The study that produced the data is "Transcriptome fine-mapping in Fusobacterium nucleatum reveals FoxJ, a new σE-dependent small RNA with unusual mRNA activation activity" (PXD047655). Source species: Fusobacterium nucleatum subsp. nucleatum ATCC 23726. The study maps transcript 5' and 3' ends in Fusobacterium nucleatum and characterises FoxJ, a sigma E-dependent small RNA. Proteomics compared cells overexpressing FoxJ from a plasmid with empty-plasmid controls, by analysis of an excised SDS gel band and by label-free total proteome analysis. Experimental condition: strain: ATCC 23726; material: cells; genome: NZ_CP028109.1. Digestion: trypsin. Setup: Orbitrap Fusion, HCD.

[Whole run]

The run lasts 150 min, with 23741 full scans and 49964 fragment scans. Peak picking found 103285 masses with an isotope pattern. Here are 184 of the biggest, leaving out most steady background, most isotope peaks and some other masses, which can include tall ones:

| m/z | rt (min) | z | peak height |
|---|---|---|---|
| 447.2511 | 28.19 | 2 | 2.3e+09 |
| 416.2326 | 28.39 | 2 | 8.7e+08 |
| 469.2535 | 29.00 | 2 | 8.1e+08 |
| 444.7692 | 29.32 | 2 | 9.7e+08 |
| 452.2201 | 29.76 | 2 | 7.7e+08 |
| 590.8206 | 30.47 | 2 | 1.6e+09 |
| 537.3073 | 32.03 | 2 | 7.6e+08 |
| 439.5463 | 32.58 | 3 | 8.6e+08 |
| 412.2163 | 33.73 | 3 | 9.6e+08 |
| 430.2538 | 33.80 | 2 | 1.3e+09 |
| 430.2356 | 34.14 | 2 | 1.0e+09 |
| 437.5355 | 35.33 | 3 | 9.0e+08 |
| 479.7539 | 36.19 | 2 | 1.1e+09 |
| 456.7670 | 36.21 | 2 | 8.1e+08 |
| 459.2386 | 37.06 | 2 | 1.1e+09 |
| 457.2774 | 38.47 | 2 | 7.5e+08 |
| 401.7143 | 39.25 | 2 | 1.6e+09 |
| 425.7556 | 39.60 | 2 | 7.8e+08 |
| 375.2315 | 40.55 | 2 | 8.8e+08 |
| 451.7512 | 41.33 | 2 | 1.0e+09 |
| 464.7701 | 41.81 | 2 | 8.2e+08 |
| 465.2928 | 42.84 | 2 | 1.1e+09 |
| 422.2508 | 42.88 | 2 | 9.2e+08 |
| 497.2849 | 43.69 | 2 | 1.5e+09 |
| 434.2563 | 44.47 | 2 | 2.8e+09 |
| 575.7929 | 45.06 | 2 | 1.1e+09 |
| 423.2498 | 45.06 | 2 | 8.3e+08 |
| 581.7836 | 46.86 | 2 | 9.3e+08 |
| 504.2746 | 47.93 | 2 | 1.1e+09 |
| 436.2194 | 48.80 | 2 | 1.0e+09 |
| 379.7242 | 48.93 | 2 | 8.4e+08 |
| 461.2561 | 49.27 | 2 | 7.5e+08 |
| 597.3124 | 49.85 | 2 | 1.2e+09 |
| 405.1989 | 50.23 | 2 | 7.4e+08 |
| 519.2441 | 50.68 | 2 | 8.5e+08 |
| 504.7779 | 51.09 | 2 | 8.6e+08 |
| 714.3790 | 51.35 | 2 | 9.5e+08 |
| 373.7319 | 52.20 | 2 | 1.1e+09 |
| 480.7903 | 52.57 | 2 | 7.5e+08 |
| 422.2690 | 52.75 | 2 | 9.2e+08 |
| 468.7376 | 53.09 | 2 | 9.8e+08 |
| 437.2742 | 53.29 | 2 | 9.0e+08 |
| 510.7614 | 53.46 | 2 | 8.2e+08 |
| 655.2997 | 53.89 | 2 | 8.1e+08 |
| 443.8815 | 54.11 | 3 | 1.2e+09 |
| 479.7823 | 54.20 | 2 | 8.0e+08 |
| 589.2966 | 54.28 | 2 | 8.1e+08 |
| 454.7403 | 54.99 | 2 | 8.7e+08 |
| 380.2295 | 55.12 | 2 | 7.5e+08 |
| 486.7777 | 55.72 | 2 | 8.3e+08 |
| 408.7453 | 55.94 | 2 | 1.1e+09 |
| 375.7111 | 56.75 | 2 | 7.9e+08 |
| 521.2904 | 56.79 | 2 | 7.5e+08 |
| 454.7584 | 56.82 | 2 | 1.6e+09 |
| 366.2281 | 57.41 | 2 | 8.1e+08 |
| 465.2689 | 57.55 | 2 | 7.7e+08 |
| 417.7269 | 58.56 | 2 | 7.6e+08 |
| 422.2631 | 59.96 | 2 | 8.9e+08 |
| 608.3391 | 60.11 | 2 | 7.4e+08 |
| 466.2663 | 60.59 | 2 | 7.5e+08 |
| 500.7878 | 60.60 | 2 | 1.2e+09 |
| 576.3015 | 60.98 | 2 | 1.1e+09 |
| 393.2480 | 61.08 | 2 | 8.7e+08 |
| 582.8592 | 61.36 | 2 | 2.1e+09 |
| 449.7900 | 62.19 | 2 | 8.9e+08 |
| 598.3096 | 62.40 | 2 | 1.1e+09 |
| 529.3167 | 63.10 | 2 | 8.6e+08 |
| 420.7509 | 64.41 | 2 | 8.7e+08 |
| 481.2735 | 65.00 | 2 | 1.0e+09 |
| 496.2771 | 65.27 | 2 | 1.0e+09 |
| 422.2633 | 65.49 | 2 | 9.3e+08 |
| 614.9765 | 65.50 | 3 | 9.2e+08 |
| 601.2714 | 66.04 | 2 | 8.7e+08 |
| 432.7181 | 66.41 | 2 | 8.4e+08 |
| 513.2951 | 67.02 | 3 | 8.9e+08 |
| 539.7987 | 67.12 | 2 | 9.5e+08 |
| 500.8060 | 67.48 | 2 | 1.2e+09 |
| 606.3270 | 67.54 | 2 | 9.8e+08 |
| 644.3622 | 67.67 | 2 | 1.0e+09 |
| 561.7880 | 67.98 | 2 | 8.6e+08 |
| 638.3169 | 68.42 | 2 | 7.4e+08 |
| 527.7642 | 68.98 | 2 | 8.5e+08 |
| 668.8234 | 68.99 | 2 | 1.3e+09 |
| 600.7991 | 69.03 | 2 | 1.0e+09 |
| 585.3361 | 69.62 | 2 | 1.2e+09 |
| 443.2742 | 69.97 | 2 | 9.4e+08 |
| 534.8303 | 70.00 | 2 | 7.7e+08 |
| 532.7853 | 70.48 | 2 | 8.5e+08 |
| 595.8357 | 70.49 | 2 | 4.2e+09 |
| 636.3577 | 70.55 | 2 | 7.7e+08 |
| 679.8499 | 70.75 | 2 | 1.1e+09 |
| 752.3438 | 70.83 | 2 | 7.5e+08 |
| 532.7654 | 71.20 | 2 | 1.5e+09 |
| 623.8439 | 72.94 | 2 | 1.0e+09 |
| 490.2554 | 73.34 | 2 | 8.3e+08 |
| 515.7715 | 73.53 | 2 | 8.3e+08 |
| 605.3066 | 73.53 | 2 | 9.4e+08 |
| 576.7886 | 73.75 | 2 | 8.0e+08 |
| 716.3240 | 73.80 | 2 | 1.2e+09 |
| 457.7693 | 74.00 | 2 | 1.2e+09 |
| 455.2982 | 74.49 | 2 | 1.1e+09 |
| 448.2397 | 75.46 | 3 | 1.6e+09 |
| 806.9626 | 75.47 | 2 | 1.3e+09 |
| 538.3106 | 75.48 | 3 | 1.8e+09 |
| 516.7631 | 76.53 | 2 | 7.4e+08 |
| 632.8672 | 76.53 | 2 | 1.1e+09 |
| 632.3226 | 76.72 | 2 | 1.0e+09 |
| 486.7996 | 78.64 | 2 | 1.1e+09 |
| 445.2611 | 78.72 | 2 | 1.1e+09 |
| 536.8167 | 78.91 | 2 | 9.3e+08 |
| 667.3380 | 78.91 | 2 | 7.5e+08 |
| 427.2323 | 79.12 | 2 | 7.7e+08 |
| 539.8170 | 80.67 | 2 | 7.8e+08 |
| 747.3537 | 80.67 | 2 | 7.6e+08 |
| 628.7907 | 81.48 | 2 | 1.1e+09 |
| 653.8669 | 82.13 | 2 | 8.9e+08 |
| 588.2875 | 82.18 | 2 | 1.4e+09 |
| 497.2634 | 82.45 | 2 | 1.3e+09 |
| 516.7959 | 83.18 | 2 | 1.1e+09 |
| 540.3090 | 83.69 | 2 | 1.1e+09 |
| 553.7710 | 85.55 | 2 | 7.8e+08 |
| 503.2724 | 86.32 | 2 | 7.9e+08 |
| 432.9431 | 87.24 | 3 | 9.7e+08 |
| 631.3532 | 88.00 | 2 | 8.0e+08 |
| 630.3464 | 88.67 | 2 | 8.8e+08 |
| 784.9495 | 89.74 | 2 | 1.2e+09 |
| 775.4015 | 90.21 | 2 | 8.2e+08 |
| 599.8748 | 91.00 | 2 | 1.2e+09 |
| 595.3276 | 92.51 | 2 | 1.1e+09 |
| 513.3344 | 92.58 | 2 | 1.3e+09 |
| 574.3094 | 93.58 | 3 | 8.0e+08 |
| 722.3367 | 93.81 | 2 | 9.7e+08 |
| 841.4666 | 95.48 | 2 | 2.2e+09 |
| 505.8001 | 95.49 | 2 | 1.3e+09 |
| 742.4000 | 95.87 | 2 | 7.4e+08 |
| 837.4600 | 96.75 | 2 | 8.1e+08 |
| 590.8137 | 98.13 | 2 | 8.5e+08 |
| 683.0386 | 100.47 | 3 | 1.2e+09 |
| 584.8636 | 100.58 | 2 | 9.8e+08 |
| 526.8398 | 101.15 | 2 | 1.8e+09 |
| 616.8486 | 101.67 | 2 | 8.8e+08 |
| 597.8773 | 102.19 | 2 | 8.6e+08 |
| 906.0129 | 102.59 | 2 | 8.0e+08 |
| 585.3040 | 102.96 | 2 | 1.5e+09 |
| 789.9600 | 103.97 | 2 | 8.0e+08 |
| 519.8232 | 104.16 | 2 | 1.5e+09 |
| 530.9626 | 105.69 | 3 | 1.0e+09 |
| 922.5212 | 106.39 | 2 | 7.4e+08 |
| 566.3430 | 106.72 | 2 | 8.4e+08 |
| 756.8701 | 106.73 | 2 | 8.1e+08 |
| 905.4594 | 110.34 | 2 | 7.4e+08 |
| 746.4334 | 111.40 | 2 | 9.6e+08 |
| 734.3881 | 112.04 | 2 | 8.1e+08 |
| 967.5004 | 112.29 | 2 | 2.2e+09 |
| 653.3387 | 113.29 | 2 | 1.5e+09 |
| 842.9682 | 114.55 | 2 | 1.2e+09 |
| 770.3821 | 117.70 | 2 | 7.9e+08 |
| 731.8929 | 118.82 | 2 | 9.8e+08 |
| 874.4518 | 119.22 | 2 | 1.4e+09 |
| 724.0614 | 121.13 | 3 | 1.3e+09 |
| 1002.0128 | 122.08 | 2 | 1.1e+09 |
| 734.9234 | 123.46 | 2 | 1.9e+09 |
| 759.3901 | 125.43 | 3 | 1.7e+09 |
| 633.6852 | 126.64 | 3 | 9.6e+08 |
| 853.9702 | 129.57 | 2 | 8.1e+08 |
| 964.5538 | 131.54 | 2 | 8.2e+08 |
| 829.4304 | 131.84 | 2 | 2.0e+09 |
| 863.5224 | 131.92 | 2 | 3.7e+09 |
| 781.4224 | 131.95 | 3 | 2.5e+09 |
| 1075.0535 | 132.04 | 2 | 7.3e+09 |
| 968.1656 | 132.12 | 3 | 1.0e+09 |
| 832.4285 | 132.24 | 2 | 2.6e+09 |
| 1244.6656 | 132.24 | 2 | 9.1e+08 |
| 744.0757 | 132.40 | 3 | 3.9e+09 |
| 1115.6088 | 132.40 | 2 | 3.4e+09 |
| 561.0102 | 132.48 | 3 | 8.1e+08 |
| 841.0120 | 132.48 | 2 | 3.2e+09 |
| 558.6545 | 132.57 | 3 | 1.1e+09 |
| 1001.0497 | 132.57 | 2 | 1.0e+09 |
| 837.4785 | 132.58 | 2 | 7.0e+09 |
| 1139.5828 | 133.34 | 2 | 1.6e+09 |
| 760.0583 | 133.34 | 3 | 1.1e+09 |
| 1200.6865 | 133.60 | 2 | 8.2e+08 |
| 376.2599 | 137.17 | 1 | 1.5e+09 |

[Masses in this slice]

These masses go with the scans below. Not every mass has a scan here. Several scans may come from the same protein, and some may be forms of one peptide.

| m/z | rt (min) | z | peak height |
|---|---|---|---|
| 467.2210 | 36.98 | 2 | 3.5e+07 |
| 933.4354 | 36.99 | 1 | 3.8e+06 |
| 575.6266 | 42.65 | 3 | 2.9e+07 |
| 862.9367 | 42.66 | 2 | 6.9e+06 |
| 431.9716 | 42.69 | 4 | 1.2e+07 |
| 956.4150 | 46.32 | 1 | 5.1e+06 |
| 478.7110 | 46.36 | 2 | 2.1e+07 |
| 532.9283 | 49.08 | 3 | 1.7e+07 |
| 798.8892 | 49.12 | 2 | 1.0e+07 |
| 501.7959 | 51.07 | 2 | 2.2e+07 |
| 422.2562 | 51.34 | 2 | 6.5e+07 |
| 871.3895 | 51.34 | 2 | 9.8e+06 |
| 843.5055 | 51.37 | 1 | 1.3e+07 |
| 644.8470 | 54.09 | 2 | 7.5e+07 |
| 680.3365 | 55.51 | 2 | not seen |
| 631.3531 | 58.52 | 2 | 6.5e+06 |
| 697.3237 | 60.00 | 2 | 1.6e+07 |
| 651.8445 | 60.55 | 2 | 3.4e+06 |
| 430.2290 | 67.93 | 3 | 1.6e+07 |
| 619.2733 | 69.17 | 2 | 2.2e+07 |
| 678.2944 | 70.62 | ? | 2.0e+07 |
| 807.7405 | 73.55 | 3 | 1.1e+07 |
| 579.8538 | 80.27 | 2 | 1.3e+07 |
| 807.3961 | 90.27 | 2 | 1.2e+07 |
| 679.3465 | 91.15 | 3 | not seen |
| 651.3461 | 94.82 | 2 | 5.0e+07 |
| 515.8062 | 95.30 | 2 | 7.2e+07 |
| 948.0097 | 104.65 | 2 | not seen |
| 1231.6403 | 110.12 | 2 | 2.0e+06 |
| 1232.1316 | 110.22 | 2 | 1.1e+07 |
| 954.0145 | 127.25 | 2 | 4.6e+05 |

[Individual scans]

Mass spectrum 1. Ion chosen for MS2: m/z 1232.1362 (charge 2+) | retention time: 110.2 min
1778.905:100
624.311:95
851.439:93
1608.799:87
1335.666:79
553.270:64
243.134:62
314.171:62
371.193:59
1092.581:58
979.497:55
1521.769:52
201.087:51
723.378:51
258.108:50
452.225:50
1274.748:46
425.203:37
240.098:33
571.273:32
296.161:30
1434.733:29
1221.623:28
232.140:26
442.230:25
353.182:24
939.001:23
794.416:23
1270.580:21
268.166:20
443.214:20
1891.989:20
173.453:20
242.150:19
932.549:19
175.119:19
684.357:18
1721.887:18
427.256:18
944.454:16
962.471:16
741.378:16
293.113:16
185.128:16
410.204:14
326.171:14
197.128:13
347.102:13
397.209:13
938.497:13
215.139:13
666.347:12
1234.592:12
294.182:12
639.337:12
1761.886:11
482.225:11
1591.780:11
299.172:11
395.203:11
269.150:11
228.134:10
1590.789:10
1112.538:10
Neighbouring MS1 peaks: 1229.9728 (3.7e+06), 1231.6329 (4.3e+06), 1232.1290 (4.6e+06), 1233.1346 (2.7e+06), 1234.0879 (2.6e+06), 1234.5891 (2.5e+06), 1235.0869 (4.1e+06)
Hits:
1. EALEQIGLSSVNELQGAVATGYGR with an M+1 precursor | high
What each peak is: y1 175.119, internal-AL 185.128, b2 201.087, internal-LE-CO 215.139, internal-GAV 228.134, y2 232.140, internal-EQ-H2O 240.098, internal-QI 242.150, internal-LE 243.134, internal-EQ 258.108, b3-H2O 296.161, internal-QIG 299.172, b3 314.171, internal-LEQ-H2O 353.182, internal-LEQ 371.193, y3 395.203, b4-H2O 425.203, internal-ALEQ 442.230, b4 443.214, y4 452.225, y5 553.270, b5 571.273, y6 624.311, b6-H2O 666.347, b6 684.357, y7 723.378, b7 741.378, y8 794.416, y9 851.439, y10-NH3 962.471, y10 979.497, y11 1092.581, y12 1221.623, y13 1335.666, y14 1434.733, y15 1521.769, y16-H2O 1590.789, y16-NH3 1591.780, y16 1608.799, y17 1721.887, y18-NH3 1761.886, y18 1778.905, y19 1891.989

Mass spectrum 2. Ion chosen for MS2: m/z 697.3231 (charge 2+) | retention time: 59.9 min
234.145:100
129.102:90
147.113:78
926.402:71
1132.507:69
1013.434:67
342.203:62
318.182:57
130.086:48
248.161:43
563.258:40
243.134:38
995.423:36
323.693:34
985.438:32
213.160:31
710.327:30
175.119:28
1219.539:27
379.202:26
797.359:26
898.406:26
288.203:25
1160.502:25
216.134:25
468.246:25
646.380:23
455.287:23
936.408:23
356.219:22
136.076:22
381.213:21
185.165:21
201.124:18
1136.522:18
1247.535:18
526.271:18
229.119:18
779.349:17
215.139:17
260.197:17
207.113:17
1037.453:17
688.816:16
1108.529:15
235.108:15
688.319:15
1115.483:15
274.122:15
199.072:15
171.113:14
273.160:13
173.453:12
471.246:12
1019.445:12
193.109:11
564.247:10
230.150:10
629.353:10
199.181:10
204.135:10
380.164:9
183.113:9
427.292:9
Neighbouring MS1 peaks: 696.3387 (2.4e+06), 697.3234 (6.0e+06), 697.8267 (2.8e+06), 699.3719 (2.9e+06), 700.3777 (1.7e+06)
Hits:
1. RNYEFSESFSK | very high
What each peak is: y1-H2O 129.102, y1-NH3 130.086, Imm-Y 136.076, y1 147.113, internal-FS-CO 207.113, y2-H2O 216.134, y2 234.145, internal-FS 235.108, y3 381.213, y4 468.246, b4 563.258, p-H2O^2 688.319, p-NH3^2 688.816, b5 710.327, b6-H2O 779.349, b6 797.359, a7 898.406, b7 926.402, a8 985.438, b8-H2O 995.423, b8 1013.434, a9 1132.507, b9 1160.502, y10-H2O 1219.539, b10 1247.535

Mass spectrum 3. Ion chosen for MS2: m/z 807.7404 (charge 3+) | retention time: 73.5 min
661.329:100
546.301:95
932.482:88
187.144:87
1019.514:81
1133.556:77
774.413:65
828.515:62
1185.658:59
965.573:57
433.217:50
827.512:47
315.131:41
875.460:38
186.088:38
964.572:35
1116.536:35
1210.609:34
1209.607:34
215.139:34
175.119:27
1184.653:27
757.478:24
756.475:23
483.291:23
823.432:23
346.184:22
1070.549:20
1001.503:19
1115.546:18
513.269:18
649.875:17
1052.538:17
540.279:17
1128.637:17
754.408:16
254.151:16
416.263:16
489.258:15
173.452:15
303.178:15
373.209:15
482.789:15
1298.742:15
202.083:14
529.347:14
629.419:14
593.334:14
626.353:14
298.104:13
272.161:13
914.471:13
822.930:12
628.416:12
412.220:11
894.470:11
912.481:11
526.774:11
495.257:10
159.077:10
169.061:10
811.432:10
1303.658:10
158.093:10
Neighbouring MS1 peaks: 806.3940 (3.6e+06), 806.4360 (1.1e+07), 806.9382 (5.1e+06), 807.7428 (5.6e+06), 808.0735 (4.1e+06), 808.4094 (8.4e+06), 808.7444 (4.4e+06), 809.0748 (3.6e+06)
Hits: not identified
A peptide near this m/z would explain some peaks: ANELGYHAQVILAGR [z=2] - y1 175.119, b2 186.088, y3 303.178, b3 315.131, y4 416.263, y5 529.347, y6 628.416, y7 756.475, y8 827.512, y9 964.572, y11 1184.653

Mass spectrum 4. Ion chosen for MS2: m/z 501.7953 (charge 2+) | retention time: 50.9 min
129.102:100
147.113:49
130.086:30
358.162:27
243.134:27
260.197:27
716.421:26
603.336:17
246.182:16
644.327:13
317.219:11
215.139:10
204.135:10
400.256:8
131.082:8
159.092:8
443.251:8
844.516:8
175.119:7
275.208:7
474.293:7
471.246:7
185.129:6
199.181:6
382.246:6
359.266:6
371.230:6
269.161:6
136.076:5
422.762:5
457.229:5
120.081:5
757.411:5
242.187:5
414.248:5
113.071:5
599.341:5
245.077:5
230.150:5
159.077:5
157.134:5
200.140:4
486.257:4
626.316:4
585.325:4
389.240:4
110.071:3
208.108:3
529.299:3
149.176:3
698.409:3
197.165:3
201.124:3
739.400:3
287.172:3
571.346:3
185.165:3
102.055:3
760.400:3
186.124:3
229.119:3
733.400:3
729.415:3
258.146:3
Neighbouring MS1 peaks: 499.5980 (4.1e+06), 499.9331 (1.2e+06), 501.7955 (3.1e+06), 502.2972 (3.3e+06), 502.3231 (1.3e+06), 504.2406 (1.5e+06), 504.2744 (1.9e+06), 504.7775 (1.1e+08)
Hits:
1. GTKIEDIVK | very high
What each peak is: Imm-E 102.055, y1-H2O 129.102, y1-NH3 130.086, a2 131.082, y1 147.113, b2 159.077, y2 246.182, b3-H2O 269.161, b3 287.172, internal-IED 358.162, y3 359.266, internal-KIE 371.230, b4-H2O 382.246, b4 400.256, y7-NH3^2 414.248, y7^2 422.762, internal-EDIV 457.229, internal-IEDI 471.246, y4 474.293, internal-KIED 486.257, b5 529.299, y5-H2O 585.325, y5 603.336, b6-H2O 626.316, b6 644.327, y6-H2O 698.409, y6 716.421, a7 729.415, b7-H2O 739.400, b7 757.411, y7 844.516

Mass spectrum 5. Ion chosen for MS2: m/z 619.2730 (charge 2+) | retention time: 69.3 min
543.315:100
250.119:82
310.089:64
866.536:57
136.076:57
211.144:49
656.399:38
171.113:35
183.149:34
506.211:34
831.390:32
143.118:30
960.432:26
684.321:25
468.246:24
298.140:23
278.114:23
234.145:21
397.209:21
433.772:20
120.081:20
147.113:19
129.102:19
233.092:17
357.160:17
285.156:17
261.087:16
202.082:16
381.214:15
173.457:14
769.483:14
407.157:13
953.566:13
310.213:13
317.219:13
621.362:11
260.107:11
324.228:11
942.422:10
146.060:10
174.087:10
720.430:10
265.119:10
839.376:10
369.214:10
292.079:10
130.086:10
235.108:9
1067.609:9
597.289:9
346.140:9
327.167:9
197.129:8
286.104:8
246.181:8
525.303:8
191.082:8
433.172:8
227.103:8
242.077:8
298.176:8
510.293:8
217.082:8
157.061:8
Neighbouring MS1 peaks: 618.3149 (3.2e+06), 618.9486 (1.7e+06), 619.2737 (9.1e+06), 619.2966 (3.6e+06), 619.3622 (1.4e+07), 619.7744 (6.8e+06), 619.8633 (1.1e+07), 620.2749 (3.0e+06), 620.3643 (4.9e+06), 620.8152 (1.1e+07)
Against scan 2, this peptide measures about 156.10 Da lighter. The peaks in common include that scan's y1, y2, y3 and y4. Moved by the same mass: that scan's b4 to 407.157 (b3 here).
Hits:
1. NYEFSESFSK | very high
What each peak is: Imm-F 120.081, y1-H2O 129.102, y1-NH3 130.086, Imm-Y 136.076, y1 147.113, y2 234.145, a2 250.119, b2-H2O 260.107, b2-NH3 261.087, b2 278.114, y3 381.214, b3 407.157, y4 468.246, y5 597.289, y6 684.321, y7 831.390, y8-H2O 942.422, y8 960.432
Looks chimeric with: VANSPILPEAVK [z=2] - b2 171.113, y2 246.181, b3 285.156, y3 317.219, y5 543.315, y6 656.399, y7 769.483, y8 866.536, y9 953.566, y10 1067.609

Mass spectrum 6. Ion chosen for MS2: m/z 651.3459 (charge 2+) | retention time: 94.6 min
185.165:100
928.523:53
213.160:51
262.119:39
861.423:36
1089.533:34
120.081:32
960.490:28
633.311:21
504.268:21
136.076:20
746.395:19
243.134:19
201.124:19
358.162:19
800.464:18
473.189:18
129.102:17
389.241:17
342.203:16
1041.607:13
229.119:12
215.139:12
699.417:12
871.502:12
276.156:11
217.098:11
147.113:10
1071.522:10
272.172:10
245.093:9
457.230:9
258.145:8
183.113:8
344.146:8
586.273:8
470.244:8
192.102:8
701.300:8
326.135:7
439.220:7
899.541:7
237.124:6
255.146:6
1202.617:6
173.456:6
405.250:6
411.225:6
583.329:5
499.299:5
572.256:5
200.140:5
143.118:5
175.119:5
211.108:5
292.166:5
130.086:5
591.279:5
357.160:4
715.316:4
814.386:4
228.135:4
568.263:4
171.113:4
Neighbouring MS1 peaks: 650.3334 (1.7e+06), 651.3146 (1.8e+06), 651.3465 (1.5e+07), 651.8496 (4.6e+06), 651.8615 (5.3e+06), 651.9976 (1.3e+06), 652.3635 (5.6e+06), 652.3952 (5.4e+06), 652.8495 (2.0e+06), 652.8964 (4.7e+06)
Hits:
1. VLEVDLEDLEK | very high
What each peak is: y1-H2O 129.102, y1-NH3 130.086, y1 147.113, a2 185.165, internal-EV-CO 201.124, internal-EV-H2O 211.108, b2 213.160, internal-LE-CO 215.139, internal-EV 229.119, internal-LE 243.134, y2-H2O 258.145, y2 276.156, internal-EVD-H2O 326.135, b3 342.203, internal-EVD 344.146, internal-DLE 358.162, y3 389.241, internal-LEVD 457.230, internal-DLED 473.189, y4 504.268, y5 633.311, y6 746.395, y7 861.423, y8 960.490, y9-H2O 1071.522, y9 1089.533, y10 1202.617
Looks chimeric with: FNIGATSINLPR [z=2] - y1 175.119, b2 262.119, y2 272.172, y4 499.299, y6 699.417, y7 800.464, y8 871.502, y9 928.523, y10 1041.607

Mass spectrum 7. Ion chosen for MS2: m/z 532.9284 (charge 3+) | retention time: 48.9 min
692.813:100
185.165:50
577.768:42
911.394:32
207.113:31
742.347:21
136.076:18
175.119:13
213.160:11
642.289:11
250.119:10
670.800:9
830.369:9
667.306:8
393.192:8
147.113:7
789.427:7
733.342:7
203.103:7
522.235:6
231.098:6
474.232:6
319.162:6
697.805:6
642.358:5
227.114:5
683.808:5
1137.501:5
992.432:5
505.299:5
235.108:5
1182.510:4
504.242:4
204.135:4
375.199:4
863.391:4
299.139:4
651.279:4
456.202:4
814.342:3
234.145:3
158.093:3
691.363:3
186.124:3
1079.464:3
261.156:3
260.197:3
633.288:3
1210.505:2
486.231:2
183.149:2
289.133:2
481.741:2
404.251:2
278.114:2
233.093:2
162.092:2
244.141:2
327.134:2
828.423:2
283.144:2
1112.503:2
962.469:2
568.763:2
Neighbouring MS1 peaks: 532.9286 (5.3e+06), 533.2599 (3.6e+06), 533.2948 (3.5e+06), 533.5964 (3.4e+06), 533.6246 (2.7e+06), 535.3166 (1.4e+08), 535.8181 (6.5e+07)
Hits:
1. LVTESRPYEESMR | very high
What each peak is: Imm-Y 136.076, y1-NH3 158.093, y1 175.119, a2 185.165, internal-TE-CO 203.103, b2 213.160, internal-TE 231.098, internal-SR 244.141, y2-NH3 289.133, y3 393.192, y7^2 456.202, internal-TESR 474.232, y4 522.235, y9-H2O^2 568.763, y9^2 577.768, y10-H2O^2 633.288, y10^2 642.289, y5 651.279, y11-H2O^2 683.808, y11^2 692.813, y12-H2O^2 733.342, y12^2 742.347, y6 814.342, y7 911.394, y9-NH3 1137.501

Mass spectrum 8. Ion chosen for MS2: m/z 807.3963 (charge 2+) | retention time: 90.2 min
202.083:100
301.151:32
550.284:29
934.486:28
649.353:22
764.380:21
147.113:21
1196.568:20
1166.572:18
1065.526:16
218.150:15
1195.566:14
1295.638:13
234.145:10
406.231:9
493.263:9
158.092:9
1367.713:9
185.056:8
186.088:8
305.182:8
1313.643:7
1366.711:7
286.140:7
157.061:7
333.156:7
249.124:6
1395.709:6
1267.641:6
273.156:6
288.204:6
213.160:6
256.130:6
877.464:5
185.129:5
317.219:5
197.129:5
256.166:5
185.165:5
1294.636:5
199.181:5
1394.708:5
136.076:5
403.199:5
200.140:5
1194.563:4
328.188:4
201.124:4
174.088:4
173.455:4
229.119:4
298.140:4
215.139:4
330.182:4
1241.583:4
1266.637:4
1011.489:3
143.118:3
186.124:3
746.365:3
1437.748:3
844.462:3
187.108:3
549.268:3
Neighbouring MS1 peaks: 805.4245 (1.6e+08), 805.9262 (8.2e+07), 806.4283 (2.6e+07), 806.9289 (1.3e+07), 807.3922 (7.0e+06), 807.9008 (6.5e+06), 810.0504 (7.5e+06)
Hits:
1. SNVFTMGIDVGSTASK | very high
What each peak is: y1 147.113, a2 174.088, b2-NH3 185.056, internal-ID-CO 201.124, b2 202.083, internal-ID 229.119, y2 234.145, internal-FT 249.124, a3 273.156, internal-GID 286.140, b3 301.151, y3 305.182, internal-IDV 328.188, internal-TMGI 403.199, y4 406.231, y5 493.263, b5 549.268, y6 550.284, y7 649.353, y8-H2O 746.365, y8 764.380, y9 877.464, y10 934.486, y11 1065.526, y12 1166.572, y13-H2O 1295.638, y13 1313.643, y14-H2O 1394.708, y14-H2O iso1 1395.709

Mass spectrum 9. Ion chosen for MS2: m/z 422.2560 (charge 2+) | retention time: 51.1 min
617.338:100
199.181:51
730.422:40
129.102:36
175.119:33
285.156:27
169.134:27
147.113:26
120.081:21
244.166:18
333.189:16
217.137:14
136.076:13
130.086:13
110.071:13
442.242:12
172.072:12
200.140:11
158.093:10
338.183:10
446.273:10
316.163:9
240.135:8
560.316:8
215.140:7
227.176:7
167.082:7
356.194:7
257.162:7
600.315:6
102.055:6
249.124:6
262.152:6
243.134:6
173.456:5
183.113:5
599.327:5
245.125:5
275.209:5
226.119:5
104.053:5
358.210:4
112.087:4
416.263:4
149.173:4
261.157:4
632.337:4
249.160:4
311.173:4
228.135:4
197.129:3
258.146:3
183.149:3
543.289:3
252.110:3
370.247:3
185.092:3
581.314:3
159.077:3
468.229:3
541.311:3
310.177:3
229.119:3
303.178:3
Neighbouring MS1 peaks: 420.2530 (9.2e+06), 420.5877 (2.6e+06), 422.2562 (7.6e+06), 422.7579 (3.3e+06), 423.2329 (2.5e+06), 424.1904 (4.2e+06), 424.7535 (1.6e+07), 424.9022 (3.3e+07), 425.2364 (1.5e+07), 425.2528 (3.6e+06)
Hits:
1. ILGNIASR | very high
What each peak is: Imm-R-NH3 112.087, y1-NH3 158.093, internal-AS 159.077, internal-GN 172.072, y1 175.119, a2 199.181, internal-NI-CO 200.140, b2 227.176, internal-NI 228.135, y2-NH3 245.125, y2 262.152, internal-LGN 285.156, y3-NH3 316.163, y3 333.189, internal-GNIA 356.194, y4 446.273, y5-NH3 543.289, y5 560.316, y6-H2O 599.327, y6-NH3 600.315, y6 617.338, y7 730.422

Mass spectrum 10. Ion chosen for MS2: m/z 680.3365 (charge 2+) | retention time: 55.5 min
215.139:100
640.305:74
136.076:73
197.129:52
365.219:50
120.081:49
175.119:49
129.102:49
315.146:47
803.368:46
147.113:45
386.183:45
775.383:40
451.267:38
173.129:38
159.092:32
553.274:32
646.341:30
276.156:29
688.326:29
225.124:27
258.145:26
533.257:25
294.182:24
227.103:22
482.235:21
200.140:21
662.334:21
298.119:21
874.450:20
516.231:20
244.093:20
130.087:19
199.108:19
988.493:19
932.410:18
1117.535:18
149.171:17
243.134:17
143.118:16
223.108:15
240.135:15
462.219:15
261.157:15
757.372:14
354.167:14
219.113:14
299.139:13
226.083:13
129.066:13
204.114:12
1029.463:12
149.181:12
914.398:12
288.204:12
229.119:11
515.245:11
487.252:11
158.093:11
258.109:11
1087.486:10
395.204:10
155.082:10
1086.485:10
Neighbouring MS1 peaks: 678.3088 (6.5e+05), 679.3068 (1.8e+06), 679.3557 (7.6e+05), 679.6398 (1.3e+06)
Hits:
1. EIENVELQEEK | very high
What each peak is: y1-H2O 129.102, y1-NH3 130.087, y1 147.113, a2 215.139, b2-H2O 225.124, b2 243.134, y2-H2O 258.145, y2 276.156, b3-H2O 354.167, y4-H2O 515.245, y4-NH3 516.231, y4 533.257, y5 646.341, y6-H2O 757.372, y6 775.383, y7 874.450, y8 988.493, y9 1117.535

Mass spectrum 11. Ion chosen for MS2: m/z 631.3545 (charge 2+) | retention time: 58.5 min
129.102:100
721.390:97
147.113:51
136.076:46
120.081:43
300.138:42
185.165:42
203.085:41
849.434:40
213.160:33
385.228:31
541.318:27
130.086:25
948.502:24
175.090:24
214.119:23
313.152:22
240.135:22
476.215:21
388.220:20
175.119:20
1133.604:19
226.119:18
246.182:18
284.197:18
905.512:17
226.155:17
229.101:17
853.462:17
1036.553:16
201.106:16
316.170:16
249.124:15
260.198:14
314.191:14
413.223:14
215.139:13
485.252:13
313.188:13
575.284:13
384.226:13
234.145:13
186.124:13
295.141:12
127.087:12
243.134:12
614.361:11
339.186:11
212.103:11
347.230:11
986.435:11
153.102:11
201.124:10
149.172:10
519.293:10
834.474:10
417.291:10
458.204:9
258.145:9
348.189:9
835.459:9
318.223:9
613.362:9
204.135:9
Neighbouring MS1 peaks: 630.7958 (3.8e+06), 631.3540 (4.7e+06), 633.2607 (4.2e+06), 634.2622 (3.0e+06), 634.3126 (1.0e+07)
Hits:
1. KPMAIPNTYVK | very high
What each peak is: y1-H2O 129.102, y1-NH3 130.086, Imm-Y 136.076, y1 147.113, b2 226.155, y2 246.182, internal-PNT-H2O 295.141, internal-PMA 300.138, internal-PNT 313.152, b3-H2O 339.186, internal-PMAI 413.223, internal-PNTY 476.215, b5 541.318, internal-PNTYV 575.284, y6 721.390, y7 834.474, b8-H2O 835.459, b8 853.462, y8 905.512, y9 1036.553, y10 1133.604
Looks chimeric with: AMIVGGTEASVTK [z=2] - b2 203.085, b3 316.170, y3 347.230, y9 849.434, y10 948.502

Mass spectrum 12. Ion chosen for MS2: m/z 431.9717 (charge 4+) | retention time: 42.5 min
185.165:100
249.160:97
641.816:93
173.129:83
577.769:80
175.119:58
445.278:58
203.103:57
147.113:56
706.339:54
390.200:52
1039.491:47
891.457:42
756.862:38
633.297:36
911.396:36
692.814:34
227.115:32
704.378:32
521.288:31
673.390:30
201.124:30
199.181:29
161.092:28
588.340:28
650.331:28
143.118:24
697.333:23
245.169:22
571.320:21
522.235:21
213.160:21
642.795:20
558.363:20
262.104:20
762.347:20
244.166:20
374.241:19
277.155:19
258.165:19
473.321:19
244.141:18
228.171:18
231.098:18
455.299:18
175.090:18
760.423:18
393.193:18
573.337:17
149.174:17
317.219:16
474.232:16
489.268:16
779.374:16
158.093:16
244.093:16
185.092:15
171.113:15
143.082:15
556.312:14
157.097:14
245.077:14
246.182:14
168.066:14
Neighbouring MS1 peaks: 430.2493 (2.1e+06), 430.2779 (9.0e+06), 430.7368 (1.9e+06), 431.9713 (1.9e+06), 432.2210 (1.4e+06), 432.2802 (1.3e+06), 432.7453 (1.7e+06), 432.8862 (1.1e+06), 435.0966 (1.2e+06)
Relative to scan 7, this peptide measures about 128.09 Da heavier. Shared peaks include that scan's b2. Shifted by that mass, divided by the ion's charge: that scan's y3 to 521.288 (y4 here), y4 to 650.331 (y5 here), y5 to 779.374 (y6 here), y7 to 1039.491 (y8 here), y9^2 to 641.816 (y10^2 here).
Hits:
1. LVTESRPYEESMRK | very high
What each peak is: y1 147.113, a2 185.165, b2 213.160, internal-TESR 474.232, y4 521.288, y10^2 641.816, y5 650.331, y11-H2O^2 697.333, y11^2 706.339, y12^2 756.862, y6-NH3 762.347, y6 779.374, y8 1039.491

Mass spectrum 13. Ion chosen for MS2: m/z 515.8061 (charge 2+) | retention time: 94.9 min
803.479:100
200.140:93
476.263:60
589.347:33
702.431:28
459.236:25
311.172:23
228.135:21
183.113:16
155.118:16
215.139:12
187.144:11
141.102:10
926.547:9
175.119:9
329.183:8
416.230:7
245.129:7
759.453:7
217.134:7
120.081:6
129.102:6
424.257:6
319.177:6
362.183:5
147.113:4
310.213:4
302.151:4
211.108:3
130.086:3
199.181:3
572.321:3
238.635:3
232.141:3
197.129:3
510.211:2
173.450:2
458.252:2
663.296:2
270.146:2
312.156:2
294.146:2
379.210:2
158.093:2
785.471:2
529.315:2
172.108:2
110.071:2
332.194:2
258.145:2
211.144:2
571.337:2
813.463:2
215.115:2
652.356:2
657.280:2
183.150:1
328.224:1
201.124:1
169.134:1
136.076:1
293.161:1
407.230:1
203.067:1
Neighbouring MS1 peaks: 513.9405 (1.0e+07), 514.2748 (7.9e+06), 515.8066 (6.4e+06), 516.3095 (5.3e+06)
Hits:
1. NITIIPFGR | very high
What each peak is: Imm-F 120.081, y1-NH3 158.093, y1 175.119, internal-IP-CO 183.150, internal-IT-CO 187.144, internal-IT-H2O 197.129, a2 200.140, b2-NH3 211.108, internal-IP 211.144, y2-NH3 215.115, internal-IT 215.139, internal-PF-CO 217.134, b2 228.135, y2 232.141, y4^2 238.635, internal-PF 245.129, internal-PFG 302.151, internal-ITI-H2O 310.213, b3-H2O 311.172, b3-NH3 312.156, internal-ITI 328.224, b3 329.183, y3-NH3 362.183, y3 379.210, b4-H2O 424.257, y4-H2O 458.252, y4-NH3 459.236, y4 476.263, y5-NH3 572.321, y5 589.347, y6 702.431, y7-H2O 785.471, y7 803.479

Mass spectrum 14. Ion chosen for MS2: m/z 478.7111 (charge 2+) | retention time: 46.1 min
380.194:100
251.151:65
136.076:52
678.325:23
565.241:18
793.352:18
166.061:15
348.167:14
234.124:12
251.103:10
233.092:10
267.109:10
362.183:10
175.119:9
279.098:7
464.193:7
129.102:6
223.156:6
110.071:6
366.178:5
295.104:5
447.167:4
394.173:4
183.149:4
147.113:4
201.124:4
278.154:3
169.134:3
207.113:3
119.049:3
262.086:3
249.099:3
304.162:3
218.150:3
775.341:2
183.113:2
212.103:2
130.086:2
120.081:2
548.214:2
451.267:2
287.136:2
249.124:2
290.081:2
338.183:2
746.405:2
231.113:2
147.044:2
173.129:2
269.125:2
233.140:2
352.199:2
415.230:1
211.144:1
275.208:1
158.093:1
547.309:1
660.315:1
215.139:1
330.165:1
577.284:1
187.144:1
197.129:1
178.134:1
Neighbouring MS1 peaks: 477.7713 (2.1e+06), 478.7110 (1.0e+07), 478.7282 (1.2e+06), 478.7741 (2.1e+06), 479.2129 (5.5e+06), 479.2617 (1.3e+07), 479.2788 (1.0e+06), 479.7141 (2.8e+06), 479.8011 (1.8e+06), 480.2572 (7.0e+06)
Hits:
1. YDLTC[Carbamidomethyl]ER | very high
What each peak is: Imm-Y 136.076, y1-NH3 158.093, y1 175.119, a2 251.103, b2 279.098, y2-NH3 287.136, y2 304.162, internal-DLT 330.165, y3-NH3 447.167, y3 464.193, y4-NH3 548.214, y4 565.241, y5-H2O 660.315, y5 678.325, y6-H2O 775.341, y6 793.352

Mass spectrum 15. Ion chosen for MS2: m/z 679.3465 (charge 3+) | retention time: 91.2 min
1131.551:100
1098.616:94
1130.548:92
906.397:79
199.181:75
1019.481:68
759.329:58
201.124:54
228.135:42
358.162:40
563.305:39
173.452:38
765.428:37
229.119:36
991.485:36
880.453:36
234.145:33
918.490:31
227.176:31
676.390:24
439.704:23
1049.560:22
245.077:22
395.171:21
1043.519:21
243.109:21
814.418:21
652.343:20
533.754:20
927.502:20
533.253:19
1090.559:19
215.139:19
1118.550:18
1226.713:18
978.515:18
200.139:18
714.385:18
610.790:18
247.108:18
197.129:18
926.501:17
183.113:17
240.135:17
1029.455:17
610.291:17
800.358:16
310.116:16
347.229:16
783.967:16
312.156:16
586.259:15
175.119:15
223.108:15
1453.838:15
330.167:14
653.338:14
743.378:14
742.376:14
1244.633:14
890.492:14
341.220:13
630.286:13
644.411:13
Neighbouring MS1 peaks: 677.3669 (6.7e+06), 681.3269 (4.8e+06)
Hits:
1. TEERNEFLVNQLSEISK | very high
What each peak is: y2 234.145, internal-LSE-H2O 312.156, internal-LSE 330.167, y3 347.229, y5 563.305, b5 630.286, y6 676.390, b6 759.329, b7 906.397, y8 918.490, a8 991.485, b8 1019.481, a9 1090.559, b9 1118.550
Looks chimeric with: IDEIINIKPEIDRVEIK [z=3] - b2 229.119, b3 358.162, y5 644.411, y9 1098.616, y10 1226.713, y12 1453.838

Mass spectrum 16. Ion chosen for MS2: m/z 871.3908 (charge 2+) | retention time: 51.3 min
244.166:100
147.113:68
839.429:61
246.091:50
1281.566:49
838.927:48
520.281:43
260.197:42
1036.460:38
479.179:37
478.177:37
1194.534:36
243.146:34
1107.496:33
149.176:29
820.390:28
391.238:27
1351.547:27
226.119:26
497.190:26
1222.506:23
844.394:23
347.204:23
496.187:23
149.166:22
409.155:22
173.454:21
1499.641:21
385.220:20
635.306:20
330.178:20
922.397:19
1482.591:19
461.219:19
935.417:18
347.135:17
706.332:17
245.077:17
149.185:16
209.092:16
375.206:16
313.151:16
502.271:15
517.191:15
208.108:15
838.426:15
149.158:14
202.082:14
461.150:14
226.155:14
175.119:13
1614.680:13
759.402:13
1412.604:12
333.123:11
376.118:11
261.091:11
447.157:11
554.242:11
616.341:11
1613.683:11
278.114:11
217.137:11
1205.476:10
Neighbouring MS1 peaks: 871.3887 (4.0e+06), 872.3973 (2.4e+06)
Hits:
1. KNSMSSATDNADEMIK | very high
What each peak is: y1 147.113, internal-NS 202.082, b2-NH3 226.119, b2 243.146, internal-DE 245.077, y2 260.197, internal-EM 261.091, b3-NH3 313.151, b3 330.178, internal-NSM 333.123, internal-DEM 376.118, y3 391.238, internal-ADEM 447.157, b4 461.219, y4-H2O 502.271, y4 520.281, b11^2 554.242, y5 635.306, y7 820.390, b9 922.397, y8 935.417, y9 1036.460, y10 1107.496, y11 1194.534, b12-NH3 1205.476, b12 1222.506, y12 1281.566, b13 1351.547, y13 1412.604, b14 1482.591, y14 1499.641, y15 1613.683, y15 iso1 1614.680

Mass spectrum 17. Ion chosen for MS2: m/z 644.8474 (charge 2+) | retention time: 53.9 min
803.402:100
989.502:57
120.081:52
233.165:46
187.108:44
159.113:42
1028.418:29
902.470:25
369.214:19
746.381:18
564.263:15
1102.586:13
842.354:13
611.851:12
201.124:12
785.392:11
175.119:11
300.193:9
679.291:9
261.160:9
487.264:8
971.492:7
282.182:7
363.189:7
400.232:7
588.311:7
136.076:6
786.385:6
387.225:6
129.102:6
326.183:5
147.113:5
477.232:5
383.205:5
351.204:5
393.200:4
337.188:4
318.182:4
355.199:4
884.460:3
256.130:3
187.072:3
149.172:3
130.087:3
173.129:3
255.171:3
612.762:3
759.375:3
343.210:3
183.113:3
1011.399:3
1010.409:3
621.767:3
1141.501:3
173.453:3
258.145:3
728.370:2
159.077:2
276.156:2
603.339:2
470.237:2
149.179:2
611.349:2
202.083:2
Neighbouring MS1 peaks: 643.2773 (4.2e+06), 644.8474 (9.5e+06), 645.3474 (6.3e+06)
Hits:
1. SVISVGTGTSGPAR | very high
What each peak is: internal-GT 159.077, a2 159.113, internal-IS-CO 173.129, y1 175.119, internal-IS-H2O 183.113, b2 187.108, internal-IS 201.124, internal-VGT 258.145, b3-H2O 282.182, b3 300.193, y3-NH3 326.183, y3 343.210, b4-H2O 369.214, y4-NH3 383.205, b4 387.225, y9-H2O^2 393.200, y4 400.232, y5-NH3 470.237, y5 487.264, y6 588.311, y8-H2O 728.370, y8 746.381, y9-H2O 785.392, y9 803.402, y10-H2O 884.460, y10 902.470, y11-H2O 971.492, y11 989.502, y12 1102.586

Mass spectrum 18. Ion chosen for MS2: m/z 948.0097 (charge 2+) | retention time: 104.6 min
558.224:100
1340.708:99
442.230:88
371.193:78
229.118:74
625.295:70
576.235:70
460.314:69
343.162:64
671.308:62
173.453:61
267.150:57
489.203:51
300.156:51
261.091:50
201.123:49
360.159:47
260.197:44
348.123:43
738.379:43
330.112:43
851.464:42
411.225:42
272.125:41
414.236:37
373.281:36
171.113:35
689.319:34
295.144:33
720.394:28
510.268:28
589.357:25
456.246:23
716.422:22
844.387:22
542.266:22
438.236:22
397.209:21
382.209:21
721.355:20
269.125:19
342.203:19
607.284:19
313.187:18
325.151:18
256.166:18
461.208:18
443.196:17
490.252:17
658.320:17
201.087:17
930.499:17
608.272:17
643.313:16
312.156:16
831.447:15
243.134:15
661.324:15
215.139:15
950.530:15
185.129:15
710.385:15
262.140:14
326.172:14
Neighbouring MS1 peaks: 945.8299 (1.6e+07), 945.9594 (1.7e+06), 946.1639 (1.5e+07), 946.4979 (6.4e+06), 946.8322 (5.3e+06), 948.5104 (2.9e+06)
Hits:
1. AVEAAIPGNLQDIIVEDK | very high
What each peak is: b2 171.113, y2 262.140, b3 300.156, b4 371.193, a5 414.236, b5 442.230, y4 490.252, y6 716.422, y7 831.447, y12 1340.708

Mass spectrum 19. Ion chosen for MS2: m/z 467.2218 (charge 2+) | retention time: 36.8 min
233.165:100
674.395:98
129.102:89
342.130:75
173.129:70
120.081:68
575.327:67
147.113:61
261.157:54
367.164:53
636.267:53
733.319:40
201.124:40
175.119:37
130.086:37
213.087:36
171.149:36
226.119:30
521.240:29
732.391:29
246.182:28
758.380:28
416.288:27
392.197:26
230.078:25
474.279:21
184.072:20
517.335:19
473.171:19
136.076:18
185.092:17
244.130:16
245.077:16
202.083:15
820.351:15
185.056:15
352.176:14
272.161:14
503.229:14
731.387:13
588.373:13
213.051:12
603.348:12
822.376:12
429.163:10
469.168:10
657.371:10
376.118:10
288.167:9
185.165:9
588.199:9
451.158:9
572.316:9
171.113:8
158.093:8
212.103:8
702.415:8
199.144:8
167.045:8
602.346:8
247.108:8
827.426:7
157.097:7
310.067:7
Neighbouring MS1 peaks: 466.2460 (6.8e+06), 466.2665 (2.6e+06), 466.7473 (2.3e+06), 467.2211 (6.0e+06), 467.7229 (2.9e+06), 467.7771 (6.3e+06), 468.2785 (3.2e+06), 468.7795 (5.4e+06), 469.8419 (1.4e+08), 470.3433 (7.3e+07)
Hits:
1. ISPDEMNK | very high
What each peak is: y1-H2O 129.102, y1-NH3 130.086, y1 147.113, a2 173.129, b2 201.124, y2-NH3 244.130, y2 261.157, internal-PDE 342.130, y6^2 367.164, internal-DEM 376.118, y3 392.197, internal-SPDE 429.163, internal-PDEM 473.171, y4-H2O 503.229, y4 521.240, y5 636.267, y6 733.319, y7 820.351

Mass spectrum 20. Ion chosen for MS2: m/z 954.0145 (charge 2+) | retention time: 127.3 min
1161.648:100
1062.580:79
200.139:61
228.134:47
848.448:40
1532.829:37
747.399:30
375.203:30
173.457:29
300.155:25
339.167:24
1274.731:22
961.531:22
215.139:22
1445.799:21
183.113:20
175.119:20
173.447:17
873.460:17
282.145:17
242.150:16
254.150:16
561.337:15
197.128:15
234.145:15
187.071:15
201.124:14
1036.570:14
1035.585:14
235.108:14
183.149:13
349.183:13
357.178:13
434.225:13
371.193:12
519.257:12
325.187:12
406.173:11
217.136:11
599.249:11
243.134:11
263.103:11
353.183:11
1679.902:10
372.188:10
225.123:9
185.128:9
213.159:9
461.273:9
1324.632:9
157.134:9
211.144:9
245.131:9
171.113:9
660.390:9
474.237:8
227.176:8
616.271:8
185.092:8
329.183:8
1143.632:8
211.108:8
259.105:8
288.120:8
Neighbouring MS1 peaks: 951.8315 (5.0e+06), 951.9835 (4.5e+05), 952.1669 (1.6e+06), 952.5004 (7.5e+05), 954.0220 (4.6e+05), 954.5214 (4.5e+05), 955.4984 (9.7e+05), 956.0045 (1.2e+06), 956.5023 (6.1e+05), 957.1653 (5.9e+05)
Hits:
1. NLFSGNIVTLTGELVSSR | very high
What each peak is: y1 175.119, internal-VT-H2O 183.113, internal-GE 187.071, internal-TL-H2O 197.128, a2 200.139, internal-VT 201.124, b2-NH3 211.108, internal-IV 213.159, internal-TL 215.139, internal-EL-H2O 225.123, b2 228.134, internal-FS 235.108, internal-EL 243.134, internal-SGN 259.105, internal-GEL-H2O 282.145, internal-TGE 288.120, internal-GEL 300.155, y3 349.183, internal-SGNI 372.188, b3 375.203, internal-FSGN 406.173, b5 519.257, y5 561.337, b6-NH3 616.271, y7 747.399, y8 848.448, y9 961.531, y10 1062.580, y11-H2O 1143.632, y11 1161.648, y12 1274.731, y14 1445.799, y15 1532.829, y16 1679.902

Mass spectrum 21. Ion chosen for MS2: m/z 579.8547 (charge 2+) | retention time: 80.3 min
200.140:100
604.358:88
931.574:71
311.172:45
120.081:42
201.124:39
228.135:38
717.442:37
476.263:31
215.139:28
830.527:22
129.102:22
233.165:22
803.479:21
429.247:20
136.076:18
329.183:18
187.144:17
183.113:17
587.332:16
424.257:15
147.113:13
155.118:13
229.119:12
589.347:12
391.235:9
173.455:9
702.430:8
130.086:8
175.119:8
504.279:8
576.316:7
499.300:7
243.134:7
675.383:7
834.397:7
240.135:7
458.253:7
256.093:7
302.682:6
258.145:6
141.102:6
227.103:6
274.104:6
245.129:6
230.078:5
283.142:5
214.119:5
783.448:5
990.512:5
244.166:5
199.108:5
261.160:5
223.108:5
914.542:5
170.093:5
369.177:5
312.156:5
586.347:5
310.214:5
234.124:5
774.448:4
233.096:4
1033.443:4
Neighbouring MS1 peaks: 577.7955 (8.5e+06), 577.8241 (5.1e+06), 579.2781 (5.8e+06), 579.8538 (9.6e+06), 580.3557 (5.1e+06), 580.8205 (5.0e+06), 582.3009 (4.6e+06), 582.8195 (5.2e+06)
Against scan 13, this peptide measures about 128.10 Da heavier. The peaks in common include that scan's b2 and b3. Shifted by that mass, divided by the ion's charge: scan 13's y4 to 604.358 (y5 here), y4^2 to 302.682 (y5^2 here), y5 to 717.442 (y6 here), y6 to 830.527 (y7 here), y7 to 931.574 (y8 here).
Hits:
1. NITIIPFGRK | very high
What each peak is: Imm-F 120.081, y1-H2O 129.102, y1-NH3 130.086, y1 147.113, internal-IT-CO 187.144, a2 200.140, internal-IT 215.139, b2 228.135, internal-PF 245.129, y5^2 302.682, b3-H2O 311.172, b3-NH3 312.156, b3 329.183, b4-H2O 424.257, internal-PFGR 458.253, y5-NH3 587.332, y5 604.358, y6 717.442, y7 830.527, y8-NH3 914.542, y8 931.574

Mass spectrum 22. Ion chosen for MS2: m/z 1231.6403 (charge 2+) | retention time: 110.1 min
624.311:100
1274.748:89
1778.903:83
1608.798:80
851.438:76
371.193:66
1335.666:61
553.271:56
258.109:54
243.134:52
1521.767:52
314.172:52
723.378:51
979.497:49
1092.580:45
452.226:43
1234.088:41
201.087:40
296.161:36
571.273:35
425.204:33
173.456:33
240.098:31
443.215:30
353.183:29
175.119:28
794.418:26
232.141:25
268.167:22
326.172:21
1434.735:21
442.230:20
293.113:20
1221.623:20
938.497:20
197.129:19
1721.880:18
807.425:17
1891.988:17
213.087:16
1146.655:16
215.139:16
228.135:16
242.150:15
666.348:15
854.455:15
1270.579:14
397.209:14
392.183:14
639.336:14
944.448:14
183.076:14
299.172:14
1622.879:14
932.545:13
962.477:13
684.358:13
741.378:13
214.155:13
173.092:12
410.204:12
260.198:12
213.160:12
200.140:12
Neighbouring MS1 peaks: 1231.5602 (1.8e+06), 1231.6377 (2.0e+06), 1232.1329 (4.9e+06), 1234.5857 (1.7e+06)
Hits:
1. EALEQIGLSSVNELQGAVATGYGR | high
What each peak is: a2 173.092, y1 175.119, b2-H2O 183.076, b2 201.087, internal-QI-CO 214.155, internal-LE-CO 215.139, internal-GAV 228.135, y2 232.141, internal-EQ-H2O 240.098, internal-QI 242.150, internal-LE 243.134, internal-EQ 258.109, b3-H2O 296.161, internal-QIG 299.172, b3 314.172, internal-LEQ-H2O 353.183, internal-LEQ 371.193, b4-H2O 425.204, internal-ALEQ 442.230, b4 443.215, y4 452.226, y5 553.271, b5 571.273, y6 624.311, b6-H2O 666.348, b6 684.358, y7 723.378, b7 741.378, y8 794.418, y9 851.438, b8 854.455, y10-NH3 962.477, y10 979.497, y11 1092.580, y12 1221.623, y13 1335.666, y14 1434.735, y15 1521.767, y16 1608.798, y17 1721.880, y18 1778.903, y19 1891.988

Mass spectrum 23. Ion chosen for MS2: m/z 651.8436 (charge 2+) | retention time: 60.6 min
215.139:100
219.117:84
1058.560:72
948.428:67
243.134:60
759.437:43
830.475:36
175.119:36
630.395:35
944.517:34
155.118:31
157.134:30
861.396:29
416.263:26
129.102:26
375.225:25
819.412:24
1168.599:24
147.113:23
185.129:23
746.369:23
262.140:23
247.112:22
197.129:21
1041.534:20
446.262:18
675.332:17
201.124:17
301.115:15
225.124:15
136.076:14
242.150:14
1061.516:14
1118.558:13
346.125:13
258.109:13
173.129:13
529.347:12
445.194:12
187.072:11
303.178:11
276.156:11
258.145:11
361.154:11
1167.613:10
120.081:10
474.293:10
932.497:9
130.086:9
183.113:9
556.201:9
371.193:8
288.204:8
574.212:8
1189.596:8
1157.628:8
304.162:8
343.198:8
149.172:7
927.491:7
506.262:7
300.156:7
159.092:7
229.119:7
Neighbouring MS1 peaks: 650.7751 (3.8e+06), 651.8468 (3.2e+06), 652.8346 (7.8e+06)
Hits:
1. IAGEISEEVVEK | very high
What each peak is: y1-H2O 129.102, y1-NH3 130.086, y1 147.113, a2 157.134, b2 185.129, b3 242.150, y2-H2O 258.145, y2 276.156, a4 343.198, b4 371.193, y3 375.225, y4 474.293, y7 819.412, y8 932.497, y10 1118.558, y11 1189.596
Looks chimeric with: M[Oxidation]VNNAETILQR [z=2] - y1 175.119, b2 247.112, y2 303.178, b3 361.154, y3 416.263, y4 529.347, y5 630.395, y6 759.437, y7 830.475, y8 944.517, y9 1058.560, y10 1157.628

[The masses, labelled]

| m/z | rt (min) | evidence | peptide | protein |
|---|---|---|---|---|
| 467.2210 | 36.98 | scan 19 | ISPDEMNK | atpG |
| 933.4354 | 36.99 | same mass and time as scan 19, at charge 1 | ISPDEMNK | atpG |
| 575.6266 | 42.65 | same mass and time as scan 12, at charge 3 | LVTESRPYEESMRK | atpG |
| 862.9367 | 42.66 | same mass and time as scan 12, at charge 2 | LVTESRPYEESMRK | atpG |
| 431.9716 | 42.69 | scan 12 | LVTESRPYEESMRK | atpG |
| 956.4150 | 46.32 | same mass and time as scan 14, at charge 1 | YDLTC[Carbamidomethyl]ER | atpG |
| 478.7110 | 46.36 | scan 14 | YDLTC[Carbamidomethyl]ER | atpG |
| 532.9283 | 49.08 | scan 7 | LVTESRPYEESMR | atpG |
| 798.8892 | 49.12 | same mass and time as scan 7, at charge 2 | LVTESRPYEESMR | atpG |
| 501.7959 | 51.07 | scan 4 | GTKIEDIVK | hgdC |
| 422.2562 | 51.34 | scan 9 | ILGNIASR | a variant or close relative of atpG |
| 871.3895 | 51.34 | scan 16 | KNSMSSATDNADEMIK | atpG |
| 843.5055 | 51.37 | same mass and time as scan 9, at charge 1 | ILGNIASR | a variant or close relative of atpG |
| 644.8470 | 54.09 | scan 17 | SVISVGTGTSGPAR | hgdC |
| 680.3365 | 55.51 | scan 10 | EIENVELQEEK | smc |
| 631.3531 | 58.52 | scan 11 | KPMAIPNTYVK | Putative ATP synthase F0, A subunit (D5RE02) |
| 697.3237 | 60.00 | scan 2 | RNYEFSESFSK | atpG |
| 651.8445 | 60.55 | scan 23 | IAGEISEEVVEK | atpG |
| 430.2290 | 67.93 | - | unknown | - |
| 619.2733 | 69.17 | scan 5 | NYEFSESFSK | atpG |
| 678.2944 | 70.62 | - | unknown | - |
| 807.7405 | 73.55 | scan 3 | unknown | - |
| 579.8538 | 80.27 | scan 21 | NITIIPFGRK | atpG |
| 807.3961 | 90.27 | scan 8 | SNVFTMGIDVGSTASK | hgdC |
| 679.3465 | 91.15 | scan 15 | TEERNEFLVNQLSEISK | smc |
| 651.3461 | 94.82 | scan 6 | VLEVDLEDLEK | hgdC |
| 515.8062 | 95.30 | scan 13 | NITIIPFGR | atpG |
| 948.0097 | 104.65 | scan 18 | AVEAAIPGNLQDIIVEDK | smc |
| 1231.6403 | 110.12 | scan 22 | EALEQIGLSSVNELQGAVATGYGR | hgdC |
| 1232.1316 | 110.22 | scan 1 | EALEQIGLSSVNELQGAVATGYGR with an M+1 precursor | hgdC |
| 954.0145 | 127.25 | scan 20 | NLFSGNIVTLTGELVSSR | smc |

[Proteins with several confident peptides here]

- Scans 1, 4, 6, 8, 17 and 22: 5 peptides of (R)-2-hydroxyglutaryl-CoA dehydratase activator (hgdC, D5RC21). These scans cover residues 2-17, 31-44, 48-71, 143-153 and 183-191 of its 265 residues.
- Scans 2, 5, 7, 9, 12, 13, 14, 16, 19, 21 and 23: 11 peptides of ATP synthase gamma chain (atpG, Q8RGE1) or of its close relatives.
- Scans 10, 15, 18 and 20: 4 peptides of Chromosome partition protein Smc (smc, Q8REH4). These scans cover residues 454-470, 538-555, 636-653 and 834-844 of its 1183 residues.